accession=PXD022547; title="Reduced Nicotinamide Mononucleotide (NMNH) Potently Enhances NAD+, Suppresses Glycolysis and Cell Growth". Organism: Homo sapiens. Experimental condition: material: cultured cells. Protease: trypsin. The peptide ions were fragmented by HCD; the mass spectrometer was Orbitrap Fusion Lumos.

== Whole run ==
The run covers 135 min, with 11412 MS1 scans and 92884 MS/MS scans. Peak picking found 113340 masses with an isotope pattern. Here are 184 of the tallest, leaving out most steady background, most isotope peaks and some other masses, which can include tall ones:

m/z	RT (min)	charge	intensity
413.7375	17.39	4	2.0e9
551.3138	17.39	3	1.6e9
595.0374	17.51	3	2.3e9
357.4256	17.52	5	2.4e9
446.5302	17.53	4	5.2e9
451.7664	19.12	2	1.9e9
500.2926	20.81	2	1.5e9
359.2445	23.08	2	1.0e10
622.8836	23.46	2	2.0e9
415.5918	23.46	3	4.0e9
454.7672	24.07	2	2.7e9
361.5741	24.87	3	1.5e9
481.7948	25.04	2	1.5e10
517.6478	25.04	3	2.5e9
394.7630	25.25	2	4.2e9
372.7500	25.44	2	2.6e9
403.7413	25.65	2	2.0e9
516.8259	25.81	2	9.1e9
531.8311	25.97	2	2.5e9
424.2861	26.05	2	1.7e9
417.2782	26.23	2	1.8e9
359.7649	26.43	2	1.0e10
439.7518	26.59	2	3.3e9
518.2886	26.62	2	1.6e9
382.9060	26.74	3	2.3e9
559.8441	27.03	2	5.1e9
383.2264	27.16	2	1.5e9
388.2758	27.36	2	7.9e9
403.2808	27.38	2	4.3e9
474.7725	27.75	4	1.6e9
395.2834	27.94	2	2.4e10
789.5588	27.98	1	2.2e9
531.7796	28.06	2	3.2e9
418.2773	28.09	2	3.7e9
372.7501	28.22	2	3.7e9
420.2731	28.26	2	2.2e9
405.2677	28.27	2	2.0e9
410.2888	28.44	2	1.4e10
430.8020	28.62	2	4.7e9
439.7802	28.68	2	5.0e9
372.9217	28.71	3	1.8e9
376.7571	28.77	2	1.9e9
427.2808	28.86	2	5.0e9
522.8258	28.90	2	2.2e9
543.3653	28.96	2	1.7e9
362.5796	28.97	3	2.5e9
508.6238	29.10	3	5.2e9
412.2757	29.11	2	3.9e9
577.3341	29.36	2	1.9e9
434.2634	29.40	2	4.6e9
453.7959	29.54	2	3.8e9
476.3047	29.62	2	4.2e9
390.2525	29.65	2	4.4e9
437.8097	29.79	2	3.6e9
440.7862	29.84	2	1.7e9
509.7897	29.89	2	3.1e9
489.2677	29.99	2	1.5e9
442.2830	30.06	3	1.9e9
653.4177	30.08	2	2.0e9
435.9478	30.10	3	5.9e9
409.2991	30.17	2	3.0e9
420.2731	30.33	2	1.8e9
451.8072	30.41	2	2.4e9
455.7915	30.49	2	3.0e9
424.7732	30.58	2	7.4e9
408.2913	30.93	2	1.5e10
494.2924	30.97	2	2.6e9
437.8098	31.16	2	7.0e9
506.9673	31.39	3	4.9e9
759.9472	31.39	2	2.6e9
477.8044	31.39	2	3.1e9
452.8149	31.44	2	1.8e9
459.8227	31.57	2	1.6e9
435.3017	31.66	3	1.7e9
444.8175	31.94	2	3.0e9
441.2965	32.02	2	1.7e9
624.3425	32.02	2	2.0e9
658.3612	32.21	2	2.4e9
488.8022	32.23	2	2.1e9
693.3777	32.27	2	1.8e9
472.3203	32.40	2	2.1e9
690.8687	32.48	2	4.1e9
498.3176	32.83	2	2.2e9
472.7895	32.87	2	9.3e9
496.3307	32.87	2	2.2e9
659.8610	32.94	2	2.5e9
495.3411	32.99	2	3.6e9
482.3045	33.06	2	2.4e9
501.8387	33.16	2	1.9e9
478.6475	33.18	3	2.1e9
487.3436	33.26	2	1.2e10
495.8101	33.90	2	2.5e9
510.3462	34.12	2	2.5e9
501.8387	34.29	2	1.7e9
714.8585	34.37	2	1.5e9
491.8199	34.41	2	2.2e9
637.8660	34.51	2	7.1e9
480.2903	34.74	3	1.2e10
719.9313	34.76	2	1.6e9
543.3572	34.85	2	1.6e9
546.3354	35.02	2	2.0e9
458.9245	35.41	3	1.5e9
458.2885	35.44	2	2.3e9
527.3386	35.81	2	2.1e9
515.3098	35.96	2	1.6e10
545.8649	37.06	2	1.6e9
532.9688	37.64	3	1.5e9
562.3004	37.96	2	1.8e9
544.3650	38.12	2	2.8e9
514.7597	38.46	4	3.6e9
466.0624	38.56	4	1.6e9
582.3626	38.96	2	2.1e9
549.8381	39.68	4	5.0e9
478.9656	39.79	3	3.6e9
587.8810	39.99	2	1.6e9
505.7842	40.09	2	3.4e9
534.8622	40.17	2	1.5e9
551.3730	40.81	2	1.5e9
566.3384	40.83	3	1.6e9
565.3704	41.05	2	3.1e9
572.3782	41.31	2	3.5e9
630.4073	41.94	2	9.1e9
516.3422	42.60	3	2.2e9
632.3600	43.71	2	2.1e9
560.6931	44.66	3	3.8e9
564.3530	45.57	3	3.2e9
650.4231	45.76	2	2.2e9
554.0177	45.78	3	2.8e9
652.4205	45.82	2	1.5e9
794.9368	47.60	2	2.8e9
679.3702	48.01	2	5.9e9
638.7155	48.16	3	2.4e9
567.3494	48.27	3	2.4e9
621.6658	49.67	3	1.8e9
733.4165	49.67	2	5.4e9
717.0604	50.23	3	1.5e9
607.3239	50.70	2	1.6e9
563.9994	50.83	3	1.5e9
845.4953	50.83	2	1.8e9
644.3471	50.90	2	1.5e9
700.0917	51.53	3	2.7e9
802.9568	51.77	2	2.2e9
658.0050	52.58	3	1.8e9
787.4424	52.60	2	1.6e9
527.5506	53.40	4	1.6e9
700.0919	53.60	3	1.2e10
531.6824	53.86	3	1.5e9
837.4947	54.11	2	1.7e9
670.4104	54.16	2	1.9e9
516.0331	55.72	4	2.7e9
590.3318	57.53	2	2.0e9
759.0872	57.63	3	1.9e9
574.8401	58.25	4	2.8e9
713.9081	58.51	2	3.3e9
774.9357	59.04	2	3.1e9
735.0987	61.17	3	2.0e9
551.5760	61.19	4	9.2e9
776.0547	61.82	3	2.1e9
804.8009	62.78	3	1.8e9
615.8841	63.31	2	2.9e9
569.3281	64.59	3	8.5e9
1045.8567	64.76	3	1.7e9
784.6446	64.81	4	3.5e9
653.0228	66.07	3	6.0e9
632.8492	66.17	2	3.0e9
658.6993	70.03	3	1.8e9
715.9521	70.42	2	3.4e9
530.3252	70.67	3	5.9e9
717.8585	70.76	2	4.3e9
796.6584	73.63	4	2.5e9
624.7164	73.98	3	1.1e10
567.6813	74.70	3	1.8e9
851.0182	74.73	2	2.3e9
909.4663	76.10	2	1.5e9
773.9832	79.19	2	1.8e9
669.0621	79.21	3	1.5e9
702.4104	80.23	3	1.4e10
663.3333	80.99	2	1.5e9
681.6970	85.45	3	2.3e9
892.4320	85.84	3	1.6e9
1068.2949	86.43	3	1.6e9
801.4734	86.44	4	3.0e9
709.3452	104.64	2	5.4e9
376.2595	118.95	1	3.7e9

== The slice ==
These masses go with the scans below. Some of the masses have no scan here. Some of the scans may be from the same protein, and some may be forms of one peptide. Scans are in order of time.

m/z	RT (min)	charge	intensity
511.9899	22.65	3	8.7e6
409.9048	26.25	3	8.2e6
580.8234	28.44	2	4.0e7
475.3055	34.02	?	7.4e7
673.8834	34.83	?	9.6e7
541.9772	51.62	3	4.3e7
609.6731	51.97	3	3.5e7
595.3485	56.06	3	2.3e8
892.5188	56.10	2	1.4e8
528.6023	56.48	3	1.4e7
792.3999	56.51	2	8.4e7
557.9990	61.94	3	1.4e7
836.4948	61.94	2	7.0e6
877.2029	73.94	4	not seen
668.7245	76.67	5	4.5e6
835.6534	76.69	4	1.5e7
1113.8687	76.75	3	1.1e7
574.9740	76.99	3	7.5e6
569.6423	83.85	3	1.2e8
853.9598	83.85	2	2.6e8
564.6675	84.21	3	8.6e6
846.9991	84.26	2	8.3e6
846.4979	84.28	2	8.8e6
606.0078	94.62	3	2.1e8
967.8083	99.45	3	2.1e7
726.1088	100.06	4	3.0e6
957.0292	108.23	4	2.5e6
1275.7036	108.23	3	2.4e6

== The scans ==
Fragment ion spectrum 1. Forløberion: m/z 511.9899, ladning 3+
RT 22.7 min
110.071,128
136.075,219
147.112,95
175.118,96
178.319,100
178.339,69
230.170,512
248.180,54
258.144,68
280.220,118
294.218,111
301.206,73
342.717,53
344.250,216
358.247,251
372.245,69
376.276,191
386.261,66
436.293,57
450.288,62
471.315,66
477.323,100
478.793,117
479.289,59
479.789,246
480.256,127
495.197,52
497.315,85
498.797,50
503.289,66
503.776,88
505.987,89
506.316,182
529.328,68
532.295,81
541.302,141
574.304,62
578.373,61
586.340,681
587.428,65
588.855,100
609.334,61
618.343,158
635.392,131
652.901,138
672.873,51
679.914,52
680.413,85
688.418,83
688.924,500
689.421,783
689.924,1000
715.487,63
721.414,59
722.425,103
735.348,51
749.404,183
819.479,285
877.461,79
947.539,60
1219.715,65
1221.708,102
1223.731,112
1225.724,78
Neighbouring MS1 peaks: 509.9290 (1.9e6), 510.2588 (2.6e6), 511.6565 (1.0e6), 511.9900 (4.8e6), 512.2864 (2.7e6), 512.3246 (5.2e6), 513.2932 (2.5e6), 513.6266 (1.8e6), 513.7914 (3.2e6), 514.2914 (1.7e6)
Annotation: [(230.170, "whole tag"), (294.218, "b1++"), (358.247, "b2++"), (376.276, "y1+"), (450.288, "b4++"), (477.323, "y2+"), (505.987, "prec-H2O+++"), (506.316, "prec-NH3+++"), (529.328, "b6++"), (578.373, "y3+"), (587.428, "b1+"), (635.392, "y4+"), (715.487, "b2+"), (722.425, "y5+"), (819.479, "y6+"), (947.539, "y7+")]
Sequence: (+229.16)-K(+229.16)QPSGTTK(+229.16), confident, 99%
From: E3 ubiquitin-protein ligase UHRF2 (UHRF2, Q96PU4)

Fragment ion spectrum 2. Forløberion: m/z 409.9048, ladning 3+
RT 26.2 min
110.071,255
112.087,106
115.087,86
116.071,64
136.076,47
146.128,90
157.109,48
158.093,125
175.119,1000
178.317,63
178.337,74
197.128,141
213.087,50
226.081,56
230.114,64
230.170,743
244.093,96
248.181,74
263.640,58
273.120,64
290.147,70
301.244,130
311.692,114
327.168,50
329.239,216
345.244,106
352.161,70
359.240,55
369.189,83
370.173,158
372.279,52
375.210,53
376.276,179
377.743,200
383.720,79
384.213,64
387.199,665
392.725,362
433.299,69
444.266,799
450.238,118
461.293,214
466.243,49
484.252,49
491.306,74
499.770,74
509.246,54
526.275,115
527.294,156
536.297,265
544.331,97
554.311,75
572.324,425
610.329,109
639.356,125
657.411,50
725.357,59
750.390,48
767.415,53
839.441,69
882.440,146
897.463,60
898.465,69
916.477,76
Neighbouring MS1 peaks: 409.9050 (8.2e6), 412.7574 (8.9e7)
Annotation: [(112.087, "immonium R-NH3"), (157.109, "y1-H2O+"), (158.093, "y1-NH3+"), (175.119, "y1+"), (213.087, "PD internal"), (230.170, "whole tag"), (244.093, "DQ internal"), (263.640, "y4-NH3++"), (273.120, "y2-NH3+"), (290.147, "y2+"), (301.244, "a1+"), (329.239, "b1+"), (369.189, "y3-H2O+"), (370.173, "y3-NH3+"), (383.720, "y6-H2O++"), (384.213, "y6-NH3++"), (387.199, "y3+"), (392.725, "y6++"), (444.266, "b2+"), (450.238, "y7++"), (526.275, "y4-NH3+"), (527.294, "b7++"), (544.331, "a3+"), (554.311, "b3-H2O+"), (572.324, "b3+"), (639.356, "y5-NH3+"), (767.415, "y6-NH3+"), (882.440, "y7-NH3+")]
Sequence: (+229.16)-VDQIRPDR, confident, 99%
From: Probable ATP-dependent RNA helicase DDX17 (DDX17, Q92841) (or a close relative)

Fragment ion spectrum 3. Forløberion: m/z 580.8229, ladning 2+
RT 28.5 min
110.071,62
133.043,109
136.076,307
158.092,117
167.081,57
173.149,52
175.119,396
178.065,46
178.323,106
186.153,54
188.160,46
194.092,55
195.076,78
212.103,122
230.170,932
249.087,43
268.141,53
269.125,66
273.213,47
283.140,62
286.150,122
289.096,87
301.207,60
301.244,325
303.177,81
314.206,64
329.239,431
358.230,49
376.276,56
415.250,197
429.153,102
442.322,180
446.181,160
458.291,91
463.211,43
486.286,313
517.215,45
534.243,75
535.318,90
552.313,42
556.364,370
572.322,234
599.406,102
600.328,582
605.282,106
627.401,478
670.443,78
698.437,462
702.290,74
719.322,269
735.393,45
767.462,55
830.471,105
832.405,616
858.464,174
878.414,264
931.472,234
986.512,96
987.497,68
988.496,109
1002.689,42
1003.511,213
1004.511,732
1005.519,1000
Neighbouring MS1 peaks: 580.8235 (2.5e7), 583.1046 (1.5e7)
Annotation: [(133.043, "immonium C(cam)"), (158.092, "y1-NH3+"), (175.119, "y1+"), (230.170, "whole tag"), (286.150, "y2-NH3+"), (289.096, "C(+57.02)Q internal"), (301.244, "a1+"), (303.177, "y2+"), (329.239, "b1+"), (442.322, "b2+"), (446.181, "y3-NH3+"), (463.211, "y3+"), (517.215, "y4-NH3+"), (534.243, "y4+"), (556.364, "b3+"), (599.406, "a4+"), (605.282, "y5+"), (627.401, "b4+"), (670.443, "a5+"), (698.437, "b5+"), (702.290, "y6-NH3+"), (719.322, "y6+"), (830.471, "a6+"), (832.405, "y7+"), (858.464, "b6+")]
Sequence: (+229.16)-VLNAAC(+57.02)QR, confident, 99%
From: Proprotein convertase subtilisin/kexin type 9 (PCSK9, Q8NBP7)

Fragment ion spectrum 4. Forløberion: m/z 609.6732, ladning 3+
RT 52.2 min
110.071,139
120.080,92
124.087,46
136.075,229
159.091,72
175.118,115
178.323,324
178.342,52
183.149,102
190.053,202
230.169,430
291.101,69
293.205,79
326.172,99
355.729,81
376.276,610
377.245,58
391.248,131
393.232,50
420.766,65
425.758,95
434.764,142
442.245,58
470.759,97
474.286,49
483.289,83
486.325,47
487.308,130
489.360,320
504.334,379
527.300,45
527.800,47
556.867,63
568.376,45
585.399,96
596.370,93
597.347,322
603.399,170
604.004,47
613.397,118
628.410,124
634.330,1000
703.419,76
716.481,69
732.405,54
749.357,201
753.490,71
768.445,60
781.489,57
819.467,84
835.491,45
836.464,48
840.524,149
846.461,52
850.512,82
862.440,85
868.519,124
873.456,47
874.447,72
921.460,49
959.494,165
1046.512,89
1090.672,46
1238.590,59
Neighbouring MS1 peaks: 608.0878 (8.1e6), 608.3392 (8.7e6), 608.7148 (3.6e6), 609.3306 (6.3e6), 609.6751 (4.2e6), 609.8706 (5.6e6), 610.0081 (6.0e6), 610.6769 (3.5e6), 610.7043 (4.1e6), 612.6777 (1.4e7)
Annotation: [(120.080, "immonium F"), (175.118, "y1+"), (230.169, "whole tag"), (326.172, "PID internal"), (355.729, "b5++"), (391.248, "b6++"), (425.758, "b7-H2O++"), (434.764, "b7++"), (474.286, "b8-H2O++"), (483.289, "b8++"), (585.399, "a4+"), (596.370, "b4-NH3+"), (597.347, "b10++"), (604.004, "prec-NH3+++"), (613.397, "b4+"), (634.330, "y5+"), (749.357, "y6+"), (753.490, "a6+"), (781.489, "b6+"), (840.524, "a7+"), (850.512, "b7-H2O+"), (862.440, "y7+"), (868.519, "b7+"), (959.494, "y8+")]
Sequence: (+229.16)-RGGIPASPIDPFQSR, confident, 99%
From: E3 ubiquitin-protein ligase TRIM47 (TRIM47, Q96LD4)

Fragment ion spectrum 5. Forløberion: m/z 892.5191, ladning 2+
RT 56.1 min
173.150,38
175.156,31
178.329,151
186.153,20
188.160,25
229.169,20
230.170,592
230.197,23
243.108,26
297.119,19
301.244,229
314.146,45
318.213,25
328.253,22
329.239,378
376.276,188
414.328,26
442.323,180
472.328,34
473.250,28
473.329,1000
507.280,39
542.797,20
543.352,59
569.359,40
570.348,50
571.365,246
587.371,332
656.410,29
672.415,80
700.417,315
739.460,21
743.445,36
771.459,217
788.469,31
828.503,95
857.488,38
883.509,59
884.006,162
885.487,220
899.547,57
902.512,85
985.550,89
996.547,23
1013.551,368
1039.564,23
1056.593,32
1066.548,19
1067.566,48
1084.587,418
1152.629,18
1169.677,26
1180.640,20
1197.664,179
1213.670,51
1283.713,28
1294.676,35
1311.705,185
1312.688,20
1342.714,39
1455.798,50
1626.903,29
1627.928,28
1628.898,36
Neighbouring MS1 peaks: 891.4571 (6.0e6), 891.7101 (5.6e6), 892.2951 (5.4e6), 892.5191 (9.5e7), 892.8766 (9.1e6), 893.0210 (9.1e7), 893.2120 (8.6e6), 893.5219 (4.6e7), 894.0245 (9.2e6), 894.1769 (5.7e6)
Annotation: [(230.170, "whole tag"), (243.108, "NQ internal"), (301.244, "a1+"), (314.146, "ANQ internal"), (329.239, "b1+"), (376.276, "y1+"), (414.328, "a2+"), (442.323, "b2+"), (473.329, "y2+"), (569.359, "y3-H2O+"), (570.348, "y3-NH3+"), (571.365, "b3+"), (587.371, "y3+"), (672.415, "a4+"), (700.417, "b4+"), (857.488, "a6+"), (883.509, "prec-H2O++"), (884.006, "prec-NH3++"), (885.487, "b6+"), (899.547, "y6+"), (985.550, "a7+"), (1013.551, "b7+"), (1056.593, "a8+"), (1067.566, "b8-NH3+"), (1084.587, "b8+"), (1169.677, "a9+"), (1180.640, "b9-NH3+"), (1197.664, "b9+"), (1213.670, "y9+"), (1283.713, "a10+"), (1294.676, "b10-NH3+"), (1311.705, "b10+"), (1342.714, "y10+"), (1455.798, "y11+")]
Sequence: (+229.16)-VLEEANQAINPK(+229.16), confident, 99%
From: Probable ATP-dependent RNA helicase DDX17 (DDX17, Q92841)

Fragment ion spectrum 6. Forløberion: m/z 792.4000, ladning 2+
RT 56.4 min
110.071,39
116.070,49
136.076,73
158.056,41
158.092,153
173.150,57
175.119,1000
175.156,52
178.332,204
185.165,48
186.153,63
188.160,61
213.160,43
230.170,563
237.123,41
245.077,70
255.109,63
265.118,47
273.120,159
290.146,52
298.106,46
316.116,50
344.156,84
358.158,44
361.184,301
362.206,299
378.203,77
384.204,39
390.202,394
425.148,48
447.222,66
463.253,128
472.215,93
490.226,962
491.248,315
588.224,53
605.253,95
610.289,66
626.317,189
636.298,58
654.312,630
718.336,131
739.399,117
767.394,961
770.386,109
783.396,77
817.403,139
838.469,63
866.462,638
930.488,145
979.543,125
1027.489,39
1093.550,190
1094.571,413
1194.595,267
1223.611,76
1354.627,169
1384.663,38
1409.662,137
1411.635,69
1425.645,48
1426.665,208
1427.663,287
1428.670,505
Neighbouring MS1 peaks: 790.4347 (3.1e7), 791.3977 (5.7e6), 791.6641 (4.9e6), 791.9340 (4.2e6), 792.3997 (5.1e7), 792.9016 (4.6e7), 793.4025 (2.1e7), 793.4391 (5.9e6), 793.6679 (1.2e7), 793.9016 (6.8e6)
Annotation: [(136.076, "immonium Y"), (158.092, "y1-NH3+"), (175.119, "y1+"), (185.165, "LV-CO internal"), (213.160, "LV internal"), (230.170, "whole tag"), (237.123, "TY-CO internal"), (245.077, "DE internal"), (265.118, "TY internal"), (273.120, "y2-NH3+"), (290.146, "y2+"), (298.106, "DEA-H2O internal"), (316.116, "DEA internal"), (344.156, "y3-NH3+"), (358.158, "LDE internal"), (361.184, "y3+"), (362.206, "a1+"), (378.203, "TYL internal"), (390.202, "b1+"), (463.253, "a2+"), (472.215, "y4-H2O+"), (490.226, "y4+"), (491.248, "b2+"), (588.224, "y5-NH3+"), (605.253, "y5+"), (626.317, "a3+"), (636.298, "b3-H2O+"), (654.312, "b3+"), (718.336, "y6+"), (739.399, "a4+"), (767.394, "b4+"), (783.396, "prec-H2O++"), (817.403, "y7+"), (838.469, "a5+"), (866.462, "b5+"), (930.488, "y8+"), (979.543, "b6+"), (1093.550, "y9+"), (1094.571, "b7+"), (1194.595, "y10+"), (1223.611, "b8+")]
Sequence: (+229.16)-C(+57.02)TYLVLDEADR, confident, 99%
From: Probable ATP-dependent RNA helicase DDX17 (DDX17, Q92841)

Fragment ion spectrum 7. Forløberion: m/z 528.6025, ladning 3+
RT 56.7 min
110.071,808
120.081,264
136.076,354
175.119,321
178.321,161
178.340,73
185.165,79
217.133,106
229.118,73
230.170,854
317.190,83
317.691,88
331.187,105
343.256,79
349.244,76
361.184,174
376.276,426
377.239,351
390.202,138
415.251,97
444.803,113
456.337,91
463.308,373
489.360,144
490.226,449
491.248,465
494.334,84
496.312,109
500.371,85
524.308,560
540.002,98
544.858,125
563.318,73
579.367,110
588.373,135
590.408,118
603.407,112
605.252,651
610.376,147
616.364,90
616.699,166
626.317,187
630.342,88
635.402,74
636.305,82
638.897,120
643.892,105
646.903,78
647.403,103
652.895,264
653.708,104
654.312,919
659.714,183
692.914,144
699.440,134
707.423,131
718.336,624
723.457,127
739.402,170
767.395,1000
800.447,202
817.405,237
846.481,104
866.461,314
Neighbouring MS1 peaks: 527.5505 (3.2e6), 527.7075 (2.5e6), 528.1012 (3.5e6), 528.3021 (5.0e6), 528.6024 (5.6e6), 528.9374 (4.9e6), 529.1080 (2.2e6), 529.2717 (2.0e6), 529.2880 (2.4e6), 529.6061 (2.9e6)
Same neutral mass as scan 6, at another charge and at about the same time. The peaks in common include scan 6's b4+, b5+, y1+, y3+, y4+, y5+, y6+ and y7+.
Annotation: [(136.076, "immonium Y"), (175.119, "y1+"), (229.118, "LD internal"), (230.170, "whole tag"), (361.184, "y3+"), (390.202, "b1+"), (490.226, "y4+"), (491.248, "b2+"), (605.252, "y5+"), (626.317, "a3+"), (636.305, "b3-H2O+"), (654.312, "b3+"), (718.336, "y6+"), (739.402, "a4+"), (767.395, "b4+"), (817.405, "y7+"), (866.461, "b5+")]
Sequence: (+229.16)-C(+57.02)TYLVLDEADR, confident, 99%
From: Probable ATP-dependent RNA helicase DDX17 (DDX17, Q92841)

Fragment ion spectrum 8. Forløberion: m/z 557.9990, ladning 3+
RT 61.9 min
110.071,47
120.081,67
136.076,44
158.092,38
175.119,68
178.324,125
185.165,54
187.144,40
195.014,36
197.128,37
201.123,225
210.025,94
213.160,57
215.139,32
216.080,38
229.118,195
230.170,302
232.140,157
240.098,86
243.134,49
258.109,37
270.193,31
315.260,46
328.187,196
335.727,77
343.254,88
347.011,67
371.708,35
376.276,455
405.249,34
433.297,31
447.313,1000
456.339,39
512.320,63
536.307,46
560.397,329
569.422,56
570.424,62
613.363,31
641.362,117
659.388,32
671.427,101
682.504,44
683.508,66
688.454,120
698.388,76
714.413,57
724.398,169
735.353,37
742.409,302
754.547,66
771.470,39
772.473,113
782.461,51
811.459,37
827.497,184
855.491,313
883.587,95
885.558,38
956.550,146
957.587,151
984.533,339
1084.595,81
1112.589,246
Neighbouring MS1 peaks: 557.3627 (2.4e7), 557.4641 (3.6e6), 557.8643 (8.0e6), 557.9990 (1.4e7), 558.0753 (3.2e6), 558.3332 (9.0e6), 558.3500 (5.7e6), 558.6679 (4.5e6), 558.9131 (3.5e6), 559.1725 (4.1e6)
Annotation: [(187.144, "TL-CO internal"), (197.128, "TL-H2O internal"), (215.139, "TL internal"), (230.170, "whole tag"), (240.098, "EQ-H2O internal"), (243.134, "LE internal"), (258.109, "EQ internal"), (270.193, "b2+"), (371.708, "b6++"), (376.276, "y1+"), (447.313, "y2+"), (512.320, "b4+"), (560.397, "y3+"), (613.363, "a5+"), (641.362, "b5+"), (671.427, "y4-NH3+"), (688.454, "y4+"), (714.413, "a6+"), (724.398, "b6-H2O+"), (742.409, "b6+"), (827.497, "a7+"), (855.491, "b7+"), (984.533, "b8+"), (1084.595, "a9+"), (1112.589, "b9+")]
Sequence: IRLEETLEQLAK(+229.16), confident, 99%
From: Oxysterol-binding protein 1 (OSBP, P22059)

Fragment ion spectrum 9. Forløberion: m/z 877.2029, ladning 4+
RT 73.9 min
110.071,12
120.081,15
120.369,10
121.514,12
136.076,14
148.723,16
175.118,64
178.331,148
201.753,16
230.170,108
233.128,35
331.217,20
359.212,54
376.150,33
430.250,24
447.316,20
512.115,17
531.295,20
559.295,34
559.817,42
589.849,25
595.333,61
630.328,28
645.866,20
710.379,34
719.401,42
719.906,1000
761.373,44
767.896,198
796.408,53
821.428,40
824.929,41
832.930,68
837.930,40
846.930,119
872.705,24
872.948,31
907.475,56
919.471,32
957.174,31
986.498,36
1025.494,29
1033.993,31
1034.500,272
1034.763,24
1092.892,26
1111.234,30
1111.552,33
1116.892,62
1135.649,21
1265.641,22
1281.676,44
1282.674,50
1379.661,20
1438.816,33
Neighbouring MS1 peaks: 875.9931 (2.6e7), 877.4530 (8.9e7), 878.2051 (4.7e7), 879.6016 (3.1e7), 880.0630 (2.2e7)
Annotation: [(120.081, "immonium F"), (136.076, "immonium Y"), (175.118, "y1+"), (230.170, "whole tag"), (331.217, "a1+"), (359.212, "b1+"), (376.150, "PYD internal"), (430.250, "b2+"), (531.295, "a3+"), (559.295, "b3+"), (559.817, "b6++"), (589.849, "y7++"), (595.333, "b7++"), (630.328, "b4+"), (645.866, "b8++"), (710.379, "b9++"), (719.906, "y9++"), (761.373, "b5+"), (767.896, "b10++"), (796.408, "b11++"), (821.428, "y6+"), (837.930, "b12-H2O++"), (846.930, "b12++"), (872.705, "prec-H2O++++"), (872.948, "prec-NH3++++"), (907.475, "y12++"), (919.471, "b19+++"), (957.174, "b20+++"), (986.498, "y14++"), (1025.494, "b15-H2O++"), (1034.500, "b15++"), (1111.234, "b23+++"), (1438.816, "y9+")]
Sequence: (+229.16)-EAEAMK(+229.16)ATEDGTPYDPYK(+229.16)ALWFER, confident, 99%
From: Oxysterol-binding protein 1 (OSBP, P22059)

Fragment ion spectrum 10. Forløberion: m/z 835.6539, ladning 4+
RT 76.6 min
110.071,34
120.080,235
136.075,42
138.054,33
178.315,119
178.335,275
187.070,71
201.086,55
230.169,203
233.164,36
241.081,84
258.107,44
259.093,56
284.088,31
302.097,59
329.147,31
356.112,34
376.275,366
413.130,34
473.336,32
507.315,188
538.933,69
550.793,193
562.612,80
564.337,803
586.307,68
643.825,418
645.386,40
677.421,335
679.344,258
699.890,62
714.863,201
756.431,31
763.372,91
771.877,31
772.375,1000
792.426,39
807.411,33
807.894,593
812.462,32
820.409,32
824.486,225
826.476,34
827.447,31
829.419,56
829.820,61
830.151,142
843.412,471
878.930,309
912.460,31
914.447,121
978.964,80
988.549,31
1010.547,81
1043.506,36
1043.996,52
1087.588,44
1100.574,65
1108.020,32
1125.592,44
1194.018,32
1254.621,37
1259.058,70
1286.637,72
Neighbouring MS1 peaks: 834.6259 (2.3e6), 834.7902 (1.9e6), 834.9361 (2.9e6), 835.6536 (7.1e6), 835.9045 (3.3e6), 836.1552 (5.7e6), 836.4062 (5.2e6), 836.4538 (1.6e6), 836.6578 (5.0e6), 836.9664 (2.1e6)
Annotation: [(120.080, "immonium F"), (187.070, "DA internal"), (201.086, "AE internal"), (230.169, "whole tag"), (241.081, "EE-H2O internal"), (258.107, "ADA internal"), (259.093, "EE internal"), (302.097, "DAD internal"), (329.147, "ADAA internal"), (376.275, "y1+"), (507.315, "y2+"), (550.793, "b7++"), (564.337, "y3+"), (586.307, "b8++"), (643.825, "b9++"), (677.421, "y4+"), (679.344, "b10++"), (714.863, "b11++"), (763.372, "b12-H2O++"), (772.375, "b12++"), (807.894, "b13++"), (824.486, "y5+"), (843.412, "b14++"), (878.930, "b15++"), (914.447, "b16++"), (978.964, "b17++"), (1010.547, "y7+"), (1100.574, "b7+"), (1108.020, "b19++"), (1125.592, "y8+"), (1254.621, "y9+"), (1286.637, "b9+")]
Sequence: (+229.16)-LREEEVDADAADAAAAEEEDGEFLGMK(+229.16), confident, 99%
From: Protein YIPF3 (YIPF3, Q9GZM5)

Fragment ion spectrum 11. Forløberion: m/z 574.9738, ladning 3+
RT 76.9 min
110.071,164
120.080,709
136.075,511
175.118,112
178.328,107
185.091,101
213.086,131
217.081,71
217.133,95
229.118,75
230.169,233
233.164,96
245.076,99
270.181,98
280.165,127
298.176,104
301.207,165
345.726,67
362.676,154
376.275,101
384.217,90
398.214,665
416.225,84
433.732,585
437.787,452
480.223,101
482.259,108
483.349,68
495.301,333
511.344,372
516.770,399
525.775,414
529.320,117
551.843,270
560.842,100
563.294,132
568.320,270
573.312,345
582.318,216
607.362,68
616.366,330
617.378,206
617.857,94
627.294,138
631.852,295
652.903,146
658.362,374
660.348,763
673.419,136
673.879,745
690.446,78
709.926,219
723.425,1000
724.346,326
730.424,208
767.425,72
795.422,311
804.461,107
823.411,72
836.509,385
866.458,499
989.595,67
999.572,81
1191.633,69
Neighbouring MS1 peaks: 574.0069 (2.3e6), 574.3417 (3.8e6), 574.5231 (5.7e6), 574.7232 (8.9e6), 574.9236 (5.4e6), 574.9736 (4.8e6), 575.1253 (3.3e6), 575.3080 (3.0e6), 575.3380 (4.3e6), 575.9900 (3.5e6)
Annotation: [(120.080, "immonium F"), (136.075, "immonium Y"), (175.118, "y1+"), (230.169, "whole tag"), (301.207, "b1+"), (362.676, "y6++"), (416.225, "y4-CH4SO+"), (480.223, "y4+"), (483.349, "a3+"), (511.344, "b3+"), (563.294, "y5-CH4SO+"), (627.294, "y5+"), (660.348, "y6-CH4SO+"), (723.425, "b5+"), (724.346, "y6+"), (823.411, "y7-CH4SO+"), (836.509, "b6+"), (999.572, "b7+")]
Sequence: (+229.16)-APLPDLYPFGTM(+15.99)R, confident, 99%
From: Probable ATP-dependent RNA helicase DDX17 (DDX17, Q92841)
Probable co-eluting peptide: (+229.16)-VAEEHAPSIVFIDEIDAIGTK(+229.16)R (5+, m/z 574.52): b3+ 529.320, b4+ 658.362, y4+ 690.446, b5+ 795.422, b6+ 866.458, y7+ 989.595

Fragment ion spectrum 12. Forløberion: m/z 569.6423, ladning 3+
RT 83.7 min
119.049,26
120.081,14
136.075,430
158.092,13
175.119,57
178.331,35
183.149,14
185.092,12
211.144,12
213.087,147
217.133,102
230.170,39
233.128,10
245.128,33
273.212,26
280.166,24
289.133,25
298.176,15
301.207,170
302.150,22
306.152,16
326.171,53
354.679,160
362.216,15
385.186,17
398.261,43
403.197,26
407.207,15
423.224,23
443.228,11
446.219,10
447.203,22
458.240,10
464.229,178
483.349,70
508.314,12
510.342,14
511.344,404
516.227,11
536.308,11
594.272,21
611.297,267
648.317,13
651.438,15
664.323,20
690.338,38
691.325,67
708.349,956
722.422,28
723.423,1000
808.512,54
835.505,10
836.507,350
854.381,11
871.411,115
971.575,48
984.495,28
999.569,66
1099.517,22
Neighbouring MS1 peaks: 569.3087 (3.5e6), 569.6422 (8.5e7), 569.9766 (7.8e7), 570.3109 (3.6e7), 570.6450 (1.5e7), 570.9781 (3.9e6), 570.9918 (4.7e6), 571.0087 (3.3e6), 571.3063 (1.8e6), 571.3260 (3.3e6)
Compared with scan 11, the neutral mass is about 15.99 Da lighter. Shared peaks include scan 11's b1+, b3+, b5+, b6+, b7+ and y1+. Moved by the same mass, divided by the ion's charge: that scan's y4+ to 464.229, y5+ to 611.297, y6+ to 708.349, y6++ to 354.679.
Annotation: [(120.081, "immonium F"), (136.075, "immonium Y"), (158.092, "y1-NH3+"), (175.119, "y1+"), (183.149, "PL-CO internal"), (185.092, "PD-CO internal"), (211.144, "PL internal"), (213.087, "PD internal"), (217.133, "PF-CO internal"), (230.170, "whole tag"), (245.128, "PF internal"), (273.212, "a1+"), (289.133, "y2-NH3+"), (301.207, "b1+"), (302.150, "PFG internal"), (306.152, "y5++"), (326.171, "LPD internal"), (354.679, "y6++"), (398.261, "b2+"), (403.197, "PFGT internal"), (407.207, "y3+"), (423.224, "PLPD internal"), (446.219, "y4-H2O+"), (447.203, "y4-NH3+"), (464.229, "y4+"), (483.349, "a3+"), (511.344, "b3+"), (536.308, "PLPDL internal"), (594.272, "y5-NH3+"), (611.297, "y5+"), (690.338, "y6-H2O+"), (691.325, "y6-NH3+"), (708.349, "y6+"), (723.423, "b5+"), (808.512, "a6+"), (836.507, "b6+"), (854.381, "y7-NH3+"), (871.411, "y7+"), (971.575, "a7+"), (984.495, "y8+"), (999.569, "b7+"), (1099.517, "y9+")]
Sequence: (+229.16)-APLPDLYPFGTMR, confident, 99%
From: Probable ATP-dependent RNA helicase DDX17 (DDX17, Q92841)

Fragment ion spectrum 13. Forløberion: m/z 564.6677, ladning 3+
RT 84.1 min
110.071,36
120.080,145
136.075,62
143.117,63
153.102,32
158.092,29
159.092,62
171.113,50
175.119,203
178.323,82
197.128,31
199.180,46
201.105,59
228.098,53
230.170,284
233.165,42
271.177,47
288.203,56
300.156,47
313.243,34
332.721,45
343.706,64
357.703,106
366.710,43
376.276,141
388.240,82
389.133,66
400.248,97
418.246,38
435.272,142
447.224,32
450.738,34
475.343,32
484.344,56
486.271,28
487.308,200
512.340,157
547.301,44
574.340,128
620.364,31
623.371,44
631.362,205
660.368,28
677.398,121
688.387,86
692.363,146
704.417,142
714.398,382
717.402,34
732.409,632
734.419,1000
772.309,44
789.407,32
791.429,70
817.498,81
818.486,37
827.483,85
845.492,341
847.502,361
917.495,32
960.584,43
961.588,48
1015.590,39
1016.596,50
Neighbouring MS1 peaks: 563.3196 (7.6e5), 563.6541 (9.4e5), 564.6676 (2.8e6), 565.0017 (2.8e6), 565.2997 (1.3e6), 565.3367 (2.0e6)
Annotation: [(120.080, "immonium F"), (143.117, "IG-CO internal"), (158.092, "y1-NH3+"), (171.113, "IG internal"), (175.119, "y1+"), (230.170, "whole tag"), (271.177, "y2-NH3+"), (288.203, "y2+"), (300.156, "GLE internal"), (388.240, "b2+"), (418.246, "y3-NH3+"), (435.272, "y3+"), (447.224, "GLEF internal"), (487.308, "b3+"), (574.340, "b4+"), (631.362, "b5+"), (660.368, "y5-NH3+"), (677.398, "y5+"), (704.417, "a6+"), (714.398, "b6-H2O+"), (732.409, "b6+"), (734.419, "y6+"), (817.498, "a7+"), (827.483, "b7-H2O+"), (845.492, "b7+"), (847.502, "y7+"), (960.584, "y8+"), (961.588, "y8+ iso1"), (1015.590, "b9+")]
Sequence: (+229.16)-GTVSGTLIGLEFIR, confident, 99%
From: Proprotein convertase subtilisin/kexin type 9 (PCSK9, Q8NBP7)

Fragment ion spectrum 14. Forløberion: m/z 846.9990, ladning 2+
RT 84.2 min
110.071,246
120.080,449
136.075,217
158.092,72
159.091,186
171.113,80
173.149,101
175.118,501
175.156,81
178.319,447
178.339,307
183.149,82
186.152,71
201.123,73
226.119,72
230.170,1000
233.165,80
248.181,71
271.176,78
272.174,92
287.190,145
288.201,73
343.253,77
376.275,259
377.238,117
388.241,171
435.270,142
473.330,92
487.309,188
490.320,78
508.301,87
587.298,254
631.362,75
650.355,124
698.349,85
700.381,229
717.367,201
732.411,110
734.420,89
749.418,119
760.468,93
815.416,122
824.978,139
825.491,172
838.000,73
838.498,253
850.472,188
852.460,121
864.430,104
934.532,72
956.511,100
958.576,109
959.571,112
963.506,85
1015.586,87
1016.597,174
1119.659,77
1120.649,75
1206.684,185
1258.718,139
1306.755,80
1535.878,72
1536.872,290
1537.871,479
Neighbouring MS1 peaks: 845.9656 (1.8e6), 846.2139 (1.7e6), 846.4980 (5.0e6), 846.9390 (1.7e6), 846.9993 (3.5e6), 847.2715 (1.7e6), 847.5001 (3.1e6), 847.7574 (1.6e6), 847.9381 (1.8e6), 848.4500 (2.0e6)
Annotation: [(120.080, "immonium F"), (158.092, "y1-NH3+"), (175.118, "y1+"), (230.170, "whole tag"), (271.176, "y2-NH3+"), (287.190, "b1+"), (288.201, "y2+"), (388.241, "b2+"), (435.270, "y3+"), (487.309, "b3+"), (631.362, "b5+"), (732.411, "b6+"), (734.420, "y6+"), (958.576, "b8+"), (959.571, "b8+ iso1"), (1015.586, "b9+"), (1016.597, "b9+ iso1")]
Sequence: (+229.16)-GTVSGTLIGLEFIR with an M+1 precursor, confident, 99%
From: Proprotein convertase subtilisin/kexin type 9 (PCSK9, Q8NBP7)

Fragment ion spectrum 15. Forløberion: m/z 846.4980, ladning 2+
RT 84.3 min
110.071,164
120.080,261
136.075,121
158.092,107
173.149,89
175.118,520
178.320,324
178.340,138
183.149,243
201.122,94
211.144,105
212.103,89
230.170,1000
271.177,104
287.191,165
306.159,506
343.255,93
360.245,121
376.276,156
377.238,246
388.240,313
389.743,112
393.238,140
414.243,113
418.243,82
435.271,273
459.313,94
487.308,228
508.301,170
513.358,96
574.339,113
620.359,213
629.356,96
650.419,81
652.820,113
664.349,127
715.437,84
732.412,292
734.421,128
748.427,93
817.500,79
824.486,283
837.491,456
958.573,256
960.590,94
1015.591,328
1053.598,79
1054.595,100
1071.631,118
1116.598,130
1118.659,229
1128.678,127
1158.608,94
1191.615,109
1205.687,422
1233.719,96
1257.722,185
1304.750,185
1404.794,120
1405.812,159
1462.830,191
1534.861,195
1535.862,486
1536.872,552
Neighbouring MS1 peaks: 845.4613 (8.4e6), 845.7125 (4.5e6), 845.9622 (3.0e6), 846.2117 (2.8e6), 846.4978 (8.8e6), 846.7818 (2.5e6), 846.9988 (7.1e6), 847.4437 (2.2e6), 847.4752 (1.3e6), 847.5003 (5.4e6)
Same neutral mass as scan 13, at another charge and at about the same time. Recurring here: that scan's b3+, b4+, b6+, b9+, y1+, y3+, y6+ and y8+.
Annotation: [(120.080, "immonium F"), (158.092, "y1-NH3+"), (175.118, "y1+"), (201.122, "TV internal"), (230.170, "whole tag"), (271.177, "y2-NH3+"), (287.191, "b1+"), (360.245, "a2+"), (388.240, "b2+"), (418.243, "y3-NH3+"), (435.271, "y3+"), (459.313, "a3+"), (487.308, "b3+"), (574.339, "b4+"), (732.412, "b6+"), (734.421, "y6+"), (837.491, "prec-H2O++"), (958.573, "b8+"), (960.590, "y8+"), (1015.591, "b9+"), (1118.659, "y10+"), (1128.678, "b10+"), (1205.687, "y11+"), (1257.722, "b11+"), (1304.750, "y12+"), (1404.794, "b12+"), (1405.812, "y13+")]
Sequence: (+229.16)-GTVSGTLIGLEFIR, confident, 99%
From: Proprotein convertase subtilisin/kexin type 9 (PCSK9, Q8NBP7)

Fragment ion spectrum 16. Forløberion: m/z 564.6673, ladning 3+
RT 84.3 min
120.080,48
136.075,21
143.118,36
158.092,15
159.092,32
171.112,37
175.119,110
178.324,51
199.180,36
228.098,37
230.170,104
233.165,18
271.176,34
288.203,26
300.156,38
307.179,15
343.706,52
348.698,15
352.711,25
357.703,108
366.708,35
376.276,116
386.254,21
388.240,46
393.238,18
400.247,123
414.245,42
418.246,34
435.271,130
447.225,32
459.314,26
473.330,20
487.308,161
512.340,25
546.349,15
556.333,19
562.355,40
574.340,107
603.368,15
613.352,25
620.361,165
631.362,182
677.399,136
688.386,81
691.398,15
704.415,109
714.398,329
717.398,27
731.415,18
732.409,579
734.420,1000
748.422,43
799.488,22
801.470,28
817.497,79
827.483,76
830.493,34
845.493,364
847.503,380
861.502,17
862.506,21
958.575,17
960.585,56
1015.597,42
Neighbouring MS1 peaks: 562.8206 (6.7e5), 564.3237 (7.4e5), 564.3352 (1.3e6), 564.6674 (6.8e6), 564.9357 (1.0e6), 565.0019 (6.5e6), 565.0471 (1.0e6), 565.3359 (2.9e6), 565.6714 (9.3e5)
The same precursor as scan 13 and at about the same time. The peaks in common include scan 13's b9+, y1+, y2+, y3+, y5+, y6+, y7+ and y8+.
Annotation: [(120.080, "immonium F"), (143.118, "IG-CO internal"), (158.092, "y1-NH3+"), (171.112, "IG internal"), (175.119, "y1+"), (230.170, "whole tag"), (271.176, "y2-NH3+"), (288.203, "y2+"), (300.156, "GLE internal"), (388.240, "b2+"), (418.246, "y3-NH3+"), (435.271, "y3+"), (447.225, "GLEF internal"), (459.314, "a3+"), (487.308, "b3+"), (556.333, "b4-H2O+"), (574.340, "b4+"), (603.368, "a5+"), (613.352, "b5-H2O+"), (631.362, "b5+"), (677.399, "y5+"), (704.415, "a6+"), (714.398, "b6-H2O+"), (717.398, "y6-NH3+"), (732.409, "b6+"), (734.420, "y6+"), (817.497, "a7+"), (827.483, "b7-H2O+"), (845.493, "b7+"), (847.503, "y7+"), (958.575, "b8+"), (960.585, "y8+"), (1015.597, "b9+")]
Sequence: (+229.16)-GTVSGTLIGLEFIR, confident, 99%
From: Proprotein convertase subtilisin/kexin type 9 (PCSK9, Q8NBP7)

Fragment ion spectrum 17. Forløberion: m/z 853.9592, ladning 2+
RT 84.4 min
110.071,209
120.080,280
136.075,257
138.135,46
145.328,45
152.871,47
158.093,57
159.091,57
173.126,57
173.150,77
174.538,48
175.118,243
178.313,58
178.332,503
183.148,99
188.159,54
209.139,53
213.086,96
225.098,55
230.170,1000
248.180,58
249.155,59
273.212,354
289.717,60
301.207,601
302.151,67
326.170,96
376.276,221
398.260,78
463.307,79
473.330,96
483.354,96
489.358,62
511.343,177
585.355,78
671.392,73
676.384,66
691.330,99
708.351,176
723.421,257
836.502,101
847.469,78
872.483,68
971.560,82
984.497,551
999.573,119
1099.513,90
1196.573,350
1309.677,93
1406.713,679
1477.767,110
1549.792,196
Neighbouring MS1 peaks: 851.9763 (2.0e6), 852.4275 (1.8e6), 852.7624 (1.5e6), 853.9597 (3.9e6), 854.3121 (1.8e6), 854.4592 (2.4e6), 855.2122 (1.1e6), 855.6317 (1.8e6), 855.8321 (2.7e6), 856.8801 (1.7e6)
Same neutral mass as scan 12, in a different charge state. Shared peaks include that scan's b3+, b5+, b6+, b7+, y1+, y6+, y8+ and y9+.
Annotation: [(120.080, "immonium F"), (136.075, "immonium Y"), (158.093, "y1-NH3+"), (175.118, "y1+"), (213.086, "PD internal"), (230.170, "whole tag"), (273.212, "a1+"), (301.207, "b1+"), (302.151, "PFG internal"), (326.170, "LPD internal"), (398.260, "b2+"), (483.354, "a3+"), (511.343, "b3+"), (691.330, "y6-NH3+"), (708.351, "y6+"), (723.421, "b5+"), (836.502, "b6+"), (984.497, "y8+"), (999.573, "b7+"), (1099.513, "y9+"), (1196.573, "y10+"), (1309.677, "y11+"), (1406.713, "y12+")]
Sequence: (+229.16)-APLPDLYPFGTMR, confident, 99%
From: Probable ATP-dependent RNA helicase DDX17 (DDX17, Q92841)

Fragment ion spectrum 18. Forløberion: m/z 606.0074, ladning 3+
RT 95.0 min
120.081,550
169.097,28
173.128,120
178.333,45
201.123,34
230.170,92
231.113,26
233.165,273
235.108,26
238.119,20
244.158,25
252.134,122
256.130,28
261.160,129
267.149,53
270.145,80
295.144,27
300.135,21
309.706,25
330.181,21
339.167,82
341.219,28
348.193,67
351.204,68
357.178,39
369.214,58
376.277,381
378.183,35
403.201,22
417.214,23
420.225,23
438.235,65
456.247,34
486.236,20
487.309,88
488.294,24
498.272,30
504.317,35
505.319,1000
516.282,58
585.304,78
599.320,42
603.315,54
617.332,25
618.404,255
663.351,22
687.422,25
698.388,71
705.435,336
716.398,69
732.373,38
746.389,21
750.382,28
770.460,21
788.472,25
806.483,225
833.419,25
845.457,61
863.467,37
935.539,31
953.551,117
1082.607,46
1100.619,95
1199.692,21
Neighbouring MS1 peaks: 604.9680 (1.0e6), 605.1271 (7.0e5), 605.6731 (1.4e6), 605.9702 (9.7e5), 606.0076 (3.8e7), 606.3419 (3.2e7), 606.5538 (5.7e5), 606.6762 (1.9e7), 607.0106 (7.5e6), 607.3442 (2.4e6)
Annotation: no ion series assigned
Sequence: unidentified

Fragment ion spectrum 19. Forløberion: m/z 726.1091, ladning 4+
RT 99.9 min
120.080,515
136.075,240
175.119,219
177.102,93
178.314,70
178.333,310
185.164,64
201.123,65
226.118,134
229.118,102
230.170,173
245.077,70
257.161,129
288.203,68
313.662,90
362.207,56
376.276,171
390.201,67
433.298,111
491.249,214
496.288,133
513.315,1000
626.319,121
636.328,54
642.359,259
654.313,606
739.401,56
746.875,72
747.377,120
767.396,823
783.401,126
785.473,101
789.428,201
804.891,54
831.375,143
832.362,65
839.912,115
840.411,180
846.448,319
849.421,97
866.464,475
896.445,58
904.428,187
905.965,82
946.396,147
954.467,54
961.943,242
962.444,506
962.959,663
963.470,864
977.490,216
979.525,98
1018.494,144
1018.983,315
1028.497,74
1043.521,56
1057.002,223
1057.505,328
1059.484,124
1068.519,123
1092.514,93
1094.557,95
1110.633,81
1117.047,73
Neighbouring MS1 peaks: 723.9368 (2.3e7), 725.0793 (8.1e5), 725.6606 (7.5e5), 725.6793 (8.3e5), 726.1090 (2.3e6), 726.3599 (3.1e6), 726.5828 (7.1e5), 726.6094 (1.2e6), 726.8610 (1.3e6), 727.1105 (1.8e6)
Compared with scan 7, the neutral mass is about 1317.62 Da heavier. The peaks in common include scan 7's b1+, b2+, b3+, b4+, b5+ and y1+.
Annotation: [(120.080, "immonium F"), (136.075, "immonium Y"), (175.119, "y1+"), (201.123, "LD-CO internal"), (226.118, "PQ internal"), (229.118, "LD internal"), (230.170, "whole tag"), (245.077, "DE internal"), (257.161, "y4++"), (288.203, "y2+"), (362.207, "a1+"), (390.201, "b1+"), (491.249, "b2+"), (496.288, "y4-NH3+"), (513.315, "y4+"), (626.319, "a3+"), (642.359, "y5+"), (654.313, "b3+"), (739.401, "a4+"), (746.875, "y12++"), (747.377, "y12++ iso1"), (767.396, "b4+"), (783.401, "b11++"), (789.428, "y6+"), (839.912, "y14++"), (840.411, "b12-NH3++"), (846.448, "y7+"), (866.464, "b5+"), (896.445, "b13-H2O++"), (904.428, "y15++"), (954.467, "b14-NH3++"), (961.943, "y16++"), (962.444, "y16++ iso1"), (977.490, "y8+"), (1018.494, "y17++"), (1028.497, "b15++"), (1057.002, "b16++"), (1057.505, "b16++ iso1"), (1092.514, "y9+")]
Sequence: (+229.16)-C(+57.02)TYLVLDEADRMLDMGFEPQIR, confident, 99%
From: Probable ATP-dependent RNA helicase DDX17 (DDX17, Q92841)

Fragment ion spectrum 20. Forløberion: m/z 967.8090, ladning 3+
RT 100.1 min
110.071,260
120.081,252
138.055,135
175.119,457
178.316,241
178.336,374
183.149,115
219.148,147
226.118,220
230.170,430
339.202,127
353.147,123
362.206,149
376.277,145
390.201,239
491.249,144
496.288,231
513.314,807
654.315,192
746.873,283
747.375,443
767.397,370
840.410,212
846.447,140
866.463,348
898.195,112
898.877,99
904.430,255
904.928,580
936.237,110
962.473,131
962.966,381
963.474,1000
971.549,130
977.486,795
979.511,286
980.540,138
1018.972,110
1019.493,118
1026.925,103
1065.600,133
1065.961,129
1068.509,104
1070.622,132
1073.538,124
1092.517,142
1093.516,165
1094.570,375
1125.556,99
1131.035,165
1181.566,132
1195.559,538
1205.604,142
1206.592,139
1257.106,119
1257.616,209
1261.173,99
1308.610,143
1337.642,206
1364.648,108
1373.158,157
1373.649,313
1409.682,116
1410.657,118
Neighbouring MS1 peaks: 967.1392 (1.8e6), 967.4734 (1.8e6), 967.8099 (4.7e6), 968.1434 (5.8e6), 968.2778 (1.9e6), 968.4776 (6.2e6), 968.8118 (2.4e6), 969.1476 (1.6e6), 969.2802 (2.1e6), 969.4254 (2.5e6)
Same neutral mass as scan 19, in a different charge state and at about the same time. The peaks in common include that scan's b5+, y1+, y4+, y7+, y8+, y9+, y12++ and y15++.
Annotation: [(120.081, "immonium F"), (175.119, "y1+"), (226.118, "PQ internal"), (230.170, "whole tag"), (339.202, "PQI internal"), (362.206, "a1+"), (390.201, "b1+"), (491.249, "b2+"), (496.288, "y4-NH3+"), (513.314, "y4+"), (654.315, "b3+"), (746.873, "y12++"), (747.375, "y12++ iso1"), (767.397, "b4+"), (840.410, "b12-NH3++"), (846.447, "y7+"), (866.463, "b5+"), (904.430, "y15++"), (962.966, "b14++"), (977.486, "y8+"), (1019.493, "b15-H2O++"), (1092.517, "y9+"), (1093.516, "y9+ iso1"), (1094.570, "b7+"), (1205.604, "y10+"), (1409.682, "b10+")]
Sequence: (+229.16)-C(+57.02)TYLVLDEADRMLDMGFEPQIR, confident, 99%
From: Probable ATP-dependent RNA helicase DDX17 (DDX17, Q92841)

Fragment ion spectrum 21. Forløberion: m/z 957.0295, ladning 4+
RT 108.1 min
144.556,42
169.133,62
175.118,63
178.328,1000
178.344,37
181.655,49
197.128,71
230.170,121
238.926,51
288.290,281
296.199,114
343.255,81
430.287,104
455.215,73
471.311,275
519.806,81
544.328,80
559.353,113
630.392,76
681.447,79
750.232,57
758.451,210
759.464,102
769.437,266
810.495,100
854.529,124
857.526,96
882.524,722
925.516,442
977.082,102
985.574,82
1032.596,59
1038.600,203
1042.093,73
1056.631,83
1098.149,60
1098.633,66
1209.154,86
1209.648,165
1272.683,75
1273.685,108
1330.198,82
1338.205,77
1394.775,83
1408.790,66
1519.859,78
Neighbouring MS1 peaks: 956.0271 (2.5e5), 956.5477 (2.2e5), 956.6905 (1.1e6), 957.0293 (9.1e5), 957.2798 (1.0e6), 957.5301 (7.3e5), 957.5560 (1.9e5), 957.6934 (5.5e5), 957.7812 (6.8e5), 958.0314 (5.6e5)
Annotation: [(175.118, "y1+"), (230.170, "whole tag"), (343.255, "b1+"), (455.215, "PLED internal"), (471.311, "b2+"), (519.806, "y10-H2O++"), (559.353, "y5+"), (630.392, "y6+"), (681.447, "b4+"), (758.451, "y7+"), (810.495, "b5+"), (857.526, "y8+"), (925.516, "b6+"), (985.574, "y9+"), (1032.596, "b14-NH3++"), (1038.600, "b7+"), (1209.154, "y19++"), (1209.648, "y19++ iso1"), (1272.683, "y12+"), (1273.685, "y12+ iso1")]
Sequence: (+229.16)-IQPLEDIISAVWK(+229.16)ENMNLSEAQVQALALSR, confident, 99%
From: Transcriptional regulator ATRX (ATRX, P46100)

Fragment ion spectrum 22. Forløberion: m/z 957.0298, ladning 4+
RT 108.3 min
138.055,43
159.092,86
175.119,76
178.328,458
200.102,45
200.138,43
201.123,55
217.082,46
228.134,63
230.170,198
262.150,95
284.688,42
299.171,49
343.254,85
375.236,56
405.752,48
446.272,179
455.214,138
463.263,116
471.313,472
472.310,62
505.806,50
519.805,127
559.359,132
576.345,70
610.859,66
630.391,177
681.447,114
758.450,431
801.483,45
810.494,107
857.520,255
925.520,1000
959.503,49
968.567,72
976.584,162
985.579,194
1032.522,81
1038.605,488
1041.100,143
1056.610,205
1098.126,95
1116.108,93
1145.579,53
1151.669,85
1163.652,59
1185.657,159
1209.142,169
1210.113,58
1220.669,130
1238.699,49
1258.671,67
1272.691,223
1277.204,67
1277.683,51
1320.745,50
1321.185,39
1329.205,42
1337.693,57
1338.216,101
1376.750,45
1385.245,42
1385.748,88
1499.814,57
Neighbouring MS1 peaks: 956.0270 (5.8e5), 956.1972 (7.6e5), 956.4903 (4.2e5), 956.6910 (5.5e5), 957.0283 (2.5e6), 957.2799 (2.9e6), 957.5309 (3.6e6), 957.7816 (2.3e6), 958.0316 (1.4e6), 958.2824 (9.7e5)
Same precursor as scan 21 and at about the same time. Recurring here: that scan's y1+, y5+, y6+, y7+, y8+, y9+, y12+ and y19++.
Annotation: [(159.092, "immonium W"), (175.119, "y1+"), (200.102, "AQ internal"), (200.138, "NL-CO internal"), (201.123, "IS internal"), (217.082, "SE internal"), (228.134, "NL internal"), (230.170, "whole tag"), (262.150, "y2+"), (299.171, "AQV internal"), (343.254, "b1+"), (375.236, "y3+"), (446.272, "y4+"), (455.214, "PLED internal"), (471.313, "b2+"), (519.805, "y10-H2O++"), (559.359, "y5+"), (630.391, "y6+"), (681.447, "b4+"), (758.450, "y7+"), (810.494, "b5+"), (857.520, "y8+"), (925.520, "b6+"), (968.567, "y9-NH3+"), (976.584, "b13++"), (985.579, "y9+"), (1038.605, "b7+"), (1041.100, "b14++"), (1056.610, "y10+"), (1098.126, "b15++"), (1116.108, "y18++"), (1151.669, "b8+"), (1163.652, "b16++"), (1185.657, "y11+"), (1209.142, "y19++"), (1220.669, "b17++"), (1238.699, "b9+"), (1258.671, "y20++"), (1272.691, "y12+"), (1277.204, "b18++"), (1320.745, "b19++"), (1329.205, "y22-NH3++"), (1337.693, "y22++"), (1376.750, "b20-NH3++"), (1385.245, "b20++"), (1385.748, "b20++ iso1"), (1499.814, "y14+")]
Sequence: (+229.16)-IQPLEDIISAVWK(+229.16)ENMNLSEAQVQALALSR, confident, 99%
From: Transcriptional regulator ATRX (ATRX, P46100)

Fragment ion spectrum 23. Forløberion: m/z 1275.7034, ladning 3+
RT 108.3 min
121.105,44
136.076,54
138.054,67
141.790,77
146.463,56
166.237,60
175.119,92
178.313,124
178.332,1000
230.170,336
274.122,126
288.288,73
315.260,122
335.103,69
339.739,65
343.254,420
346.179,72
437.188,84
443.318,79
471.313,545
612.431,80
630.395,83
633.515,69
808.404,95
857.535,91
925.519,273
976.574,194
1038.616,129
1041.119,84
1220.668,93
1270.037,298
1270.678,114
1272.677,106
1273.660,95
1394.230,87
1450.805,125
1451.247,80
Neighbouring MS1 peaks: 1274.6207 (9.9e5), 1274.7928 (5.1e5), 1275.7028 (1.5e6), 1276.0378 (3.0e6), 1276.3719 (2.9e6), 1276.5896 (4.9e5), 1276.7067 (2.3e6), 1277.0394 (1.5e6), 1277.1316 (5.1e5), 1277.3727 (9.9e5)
Same neutral mass as scan 21, at another charge and at about the same time. Shared peaks include that scan's b1+, b2+, b6+, b7+, y1+, y6+, y8+ and y12+.
Annotation: [(175.119, "y1+"), (230.170, "whole tag"), (315.260, "a1+"), (343.254, "b1+"), (443.318, "a2+"), (471.313, "b2+"), (630.395, "y6+"), (857.535, "y8+"), (925.519, "b6+"), (976.574, "b13++"), (1038.616, "b7+"), (1041.119, "b14++"), (1220.668, "b17++"), (1270.037, "prec-NH3+++"), (1272.677, "y12+"), (1394.230, "y23++"), (1450.805, "y24++")]
Sequence: (+229.16)-IQPLEDIISAVWK(+229.16)ENMNLSEAQVQALALSR, probable, 90%
From: Transcriptional regulator ATRX (ATRX, P46100)

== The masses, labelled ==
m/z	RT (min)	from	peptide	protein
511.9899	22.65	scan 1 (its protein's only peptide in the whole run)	(+229.16)-K(+229.16)QPSGTTK(+229.16)	UHRF2 (rests on one peptide)
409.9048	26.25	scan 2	(+229.16)-VDQIRPDR	DDX17 (or a close relative)
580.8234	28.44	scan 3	(+229.16)-VLNAAC(+57.02)QR	PCSK9
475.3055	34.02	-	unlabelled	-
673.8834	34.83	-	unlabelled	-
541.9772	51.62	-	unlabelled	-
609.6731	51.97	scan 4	(+229.16)-RGGIPASPIDPFQSR	TRIM47
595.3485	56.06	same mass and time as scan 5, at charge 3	(+229.16)-VLEEANQAINPK(+229.16)	DDX17
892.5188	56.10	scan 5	(+229.16)-VLEEANQAINPK(+229.16)	DDX17
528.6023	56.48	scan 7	(+229.16)-C(+57.02)TYLVLDEADR	DDX17
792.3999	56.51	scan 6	(+229.16)-C(+57.02)TYLVLDEADR	DDX17
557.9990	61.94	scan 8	IRLEETLEQLAK(+229.16)	OSBP
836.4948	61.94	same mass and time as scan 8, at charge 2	IRLEETLEQLAK(+229.16)	OSBP
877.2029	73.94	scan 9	(+229.16)-EAEAMK(+229.16)ATEDGTPYDPYK(+229.16)ALWFER	OSBP
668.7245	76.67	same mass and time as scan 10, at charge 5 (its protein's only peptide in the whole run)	(+229.16)-LREEEVDADAADAAAAEEEDGEFLGMK(+229.16)	YIPF3 (rests on one peptide)
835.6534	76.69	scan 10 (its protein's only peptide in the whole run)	(+229.16)-LREEEVDADAADAAAAEEEDGEFLGMK(+229.16)	YIPF3 (rests on one peptide)
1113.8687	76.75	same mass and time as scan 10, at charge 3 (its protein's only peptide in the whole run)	(+229.16)-LREEEVDADAADAAAAEEEDGEFLGMK(+229.16)	YIPF3 (rests on one peptide)
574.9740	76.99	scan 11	(+229.16)-APLPDLYPFGTM(+15.99)R	DDX17
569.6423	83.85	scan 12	(+229.16)-APLPDLYPFGTMR	DDX17
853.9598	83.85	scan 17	(+229.16)-APLPDLYPFGTMR	DDX17
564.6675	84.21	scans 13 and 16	(+229.16)-GTVSGTLIGLEFIR	PCSK9
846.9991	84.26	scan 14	(+229.16)-GTVSGTLIGLEFIR with an M+1 precursor	PCSK9
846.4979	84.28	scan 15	(+229.16)-GTVSGTLIGLEFIR	PCSK9
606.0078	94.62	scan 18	unlabelled	-
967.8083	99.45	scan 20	(+229.16)-C(+57.02)TYLVLDEADRMLDMGFEPQIR	DDX17
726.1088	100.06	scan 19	(+229.16)-C(+57.02)TYLVLDEADRMLDMGFEPQIR	DDX17
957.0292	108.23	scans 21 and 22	(+229.16)-IQPLEDIISAVWK(+229.16)ENMNLSEAQVQALALSR	ATRX
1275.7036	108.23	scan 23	(+229.16)-IQPLEDIISAVWK(+229.16)ENMNLSEAQVQALALSR	ATRX

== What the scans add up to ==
- Scans 2, 5, 6, 7, 11, 12, 17, 19 and 20: 5 peptides of Probable ATP-dependent RNA helicase DDX17 (DDX17, Q92841). These scans cover residues 69-81, 319-340, 343-350 and 536-547 of its 729 residues. 1 of the peptides could also come from a close relative.
- Scans 3, 13, 14, 15 and 16: 2 peptides of Proprotein convertase subtilisin/kexin type 9 (PCSK9, Q8NBP7). These scans cover residues 259-272 and 296-303 of its 692 residues.
- Scans 8 and 9: 2 peptides of Oxysterol-binding protein 1 (OSBP, P22059). These scans cover residues 302-313 and 751-774 of its 807 residues.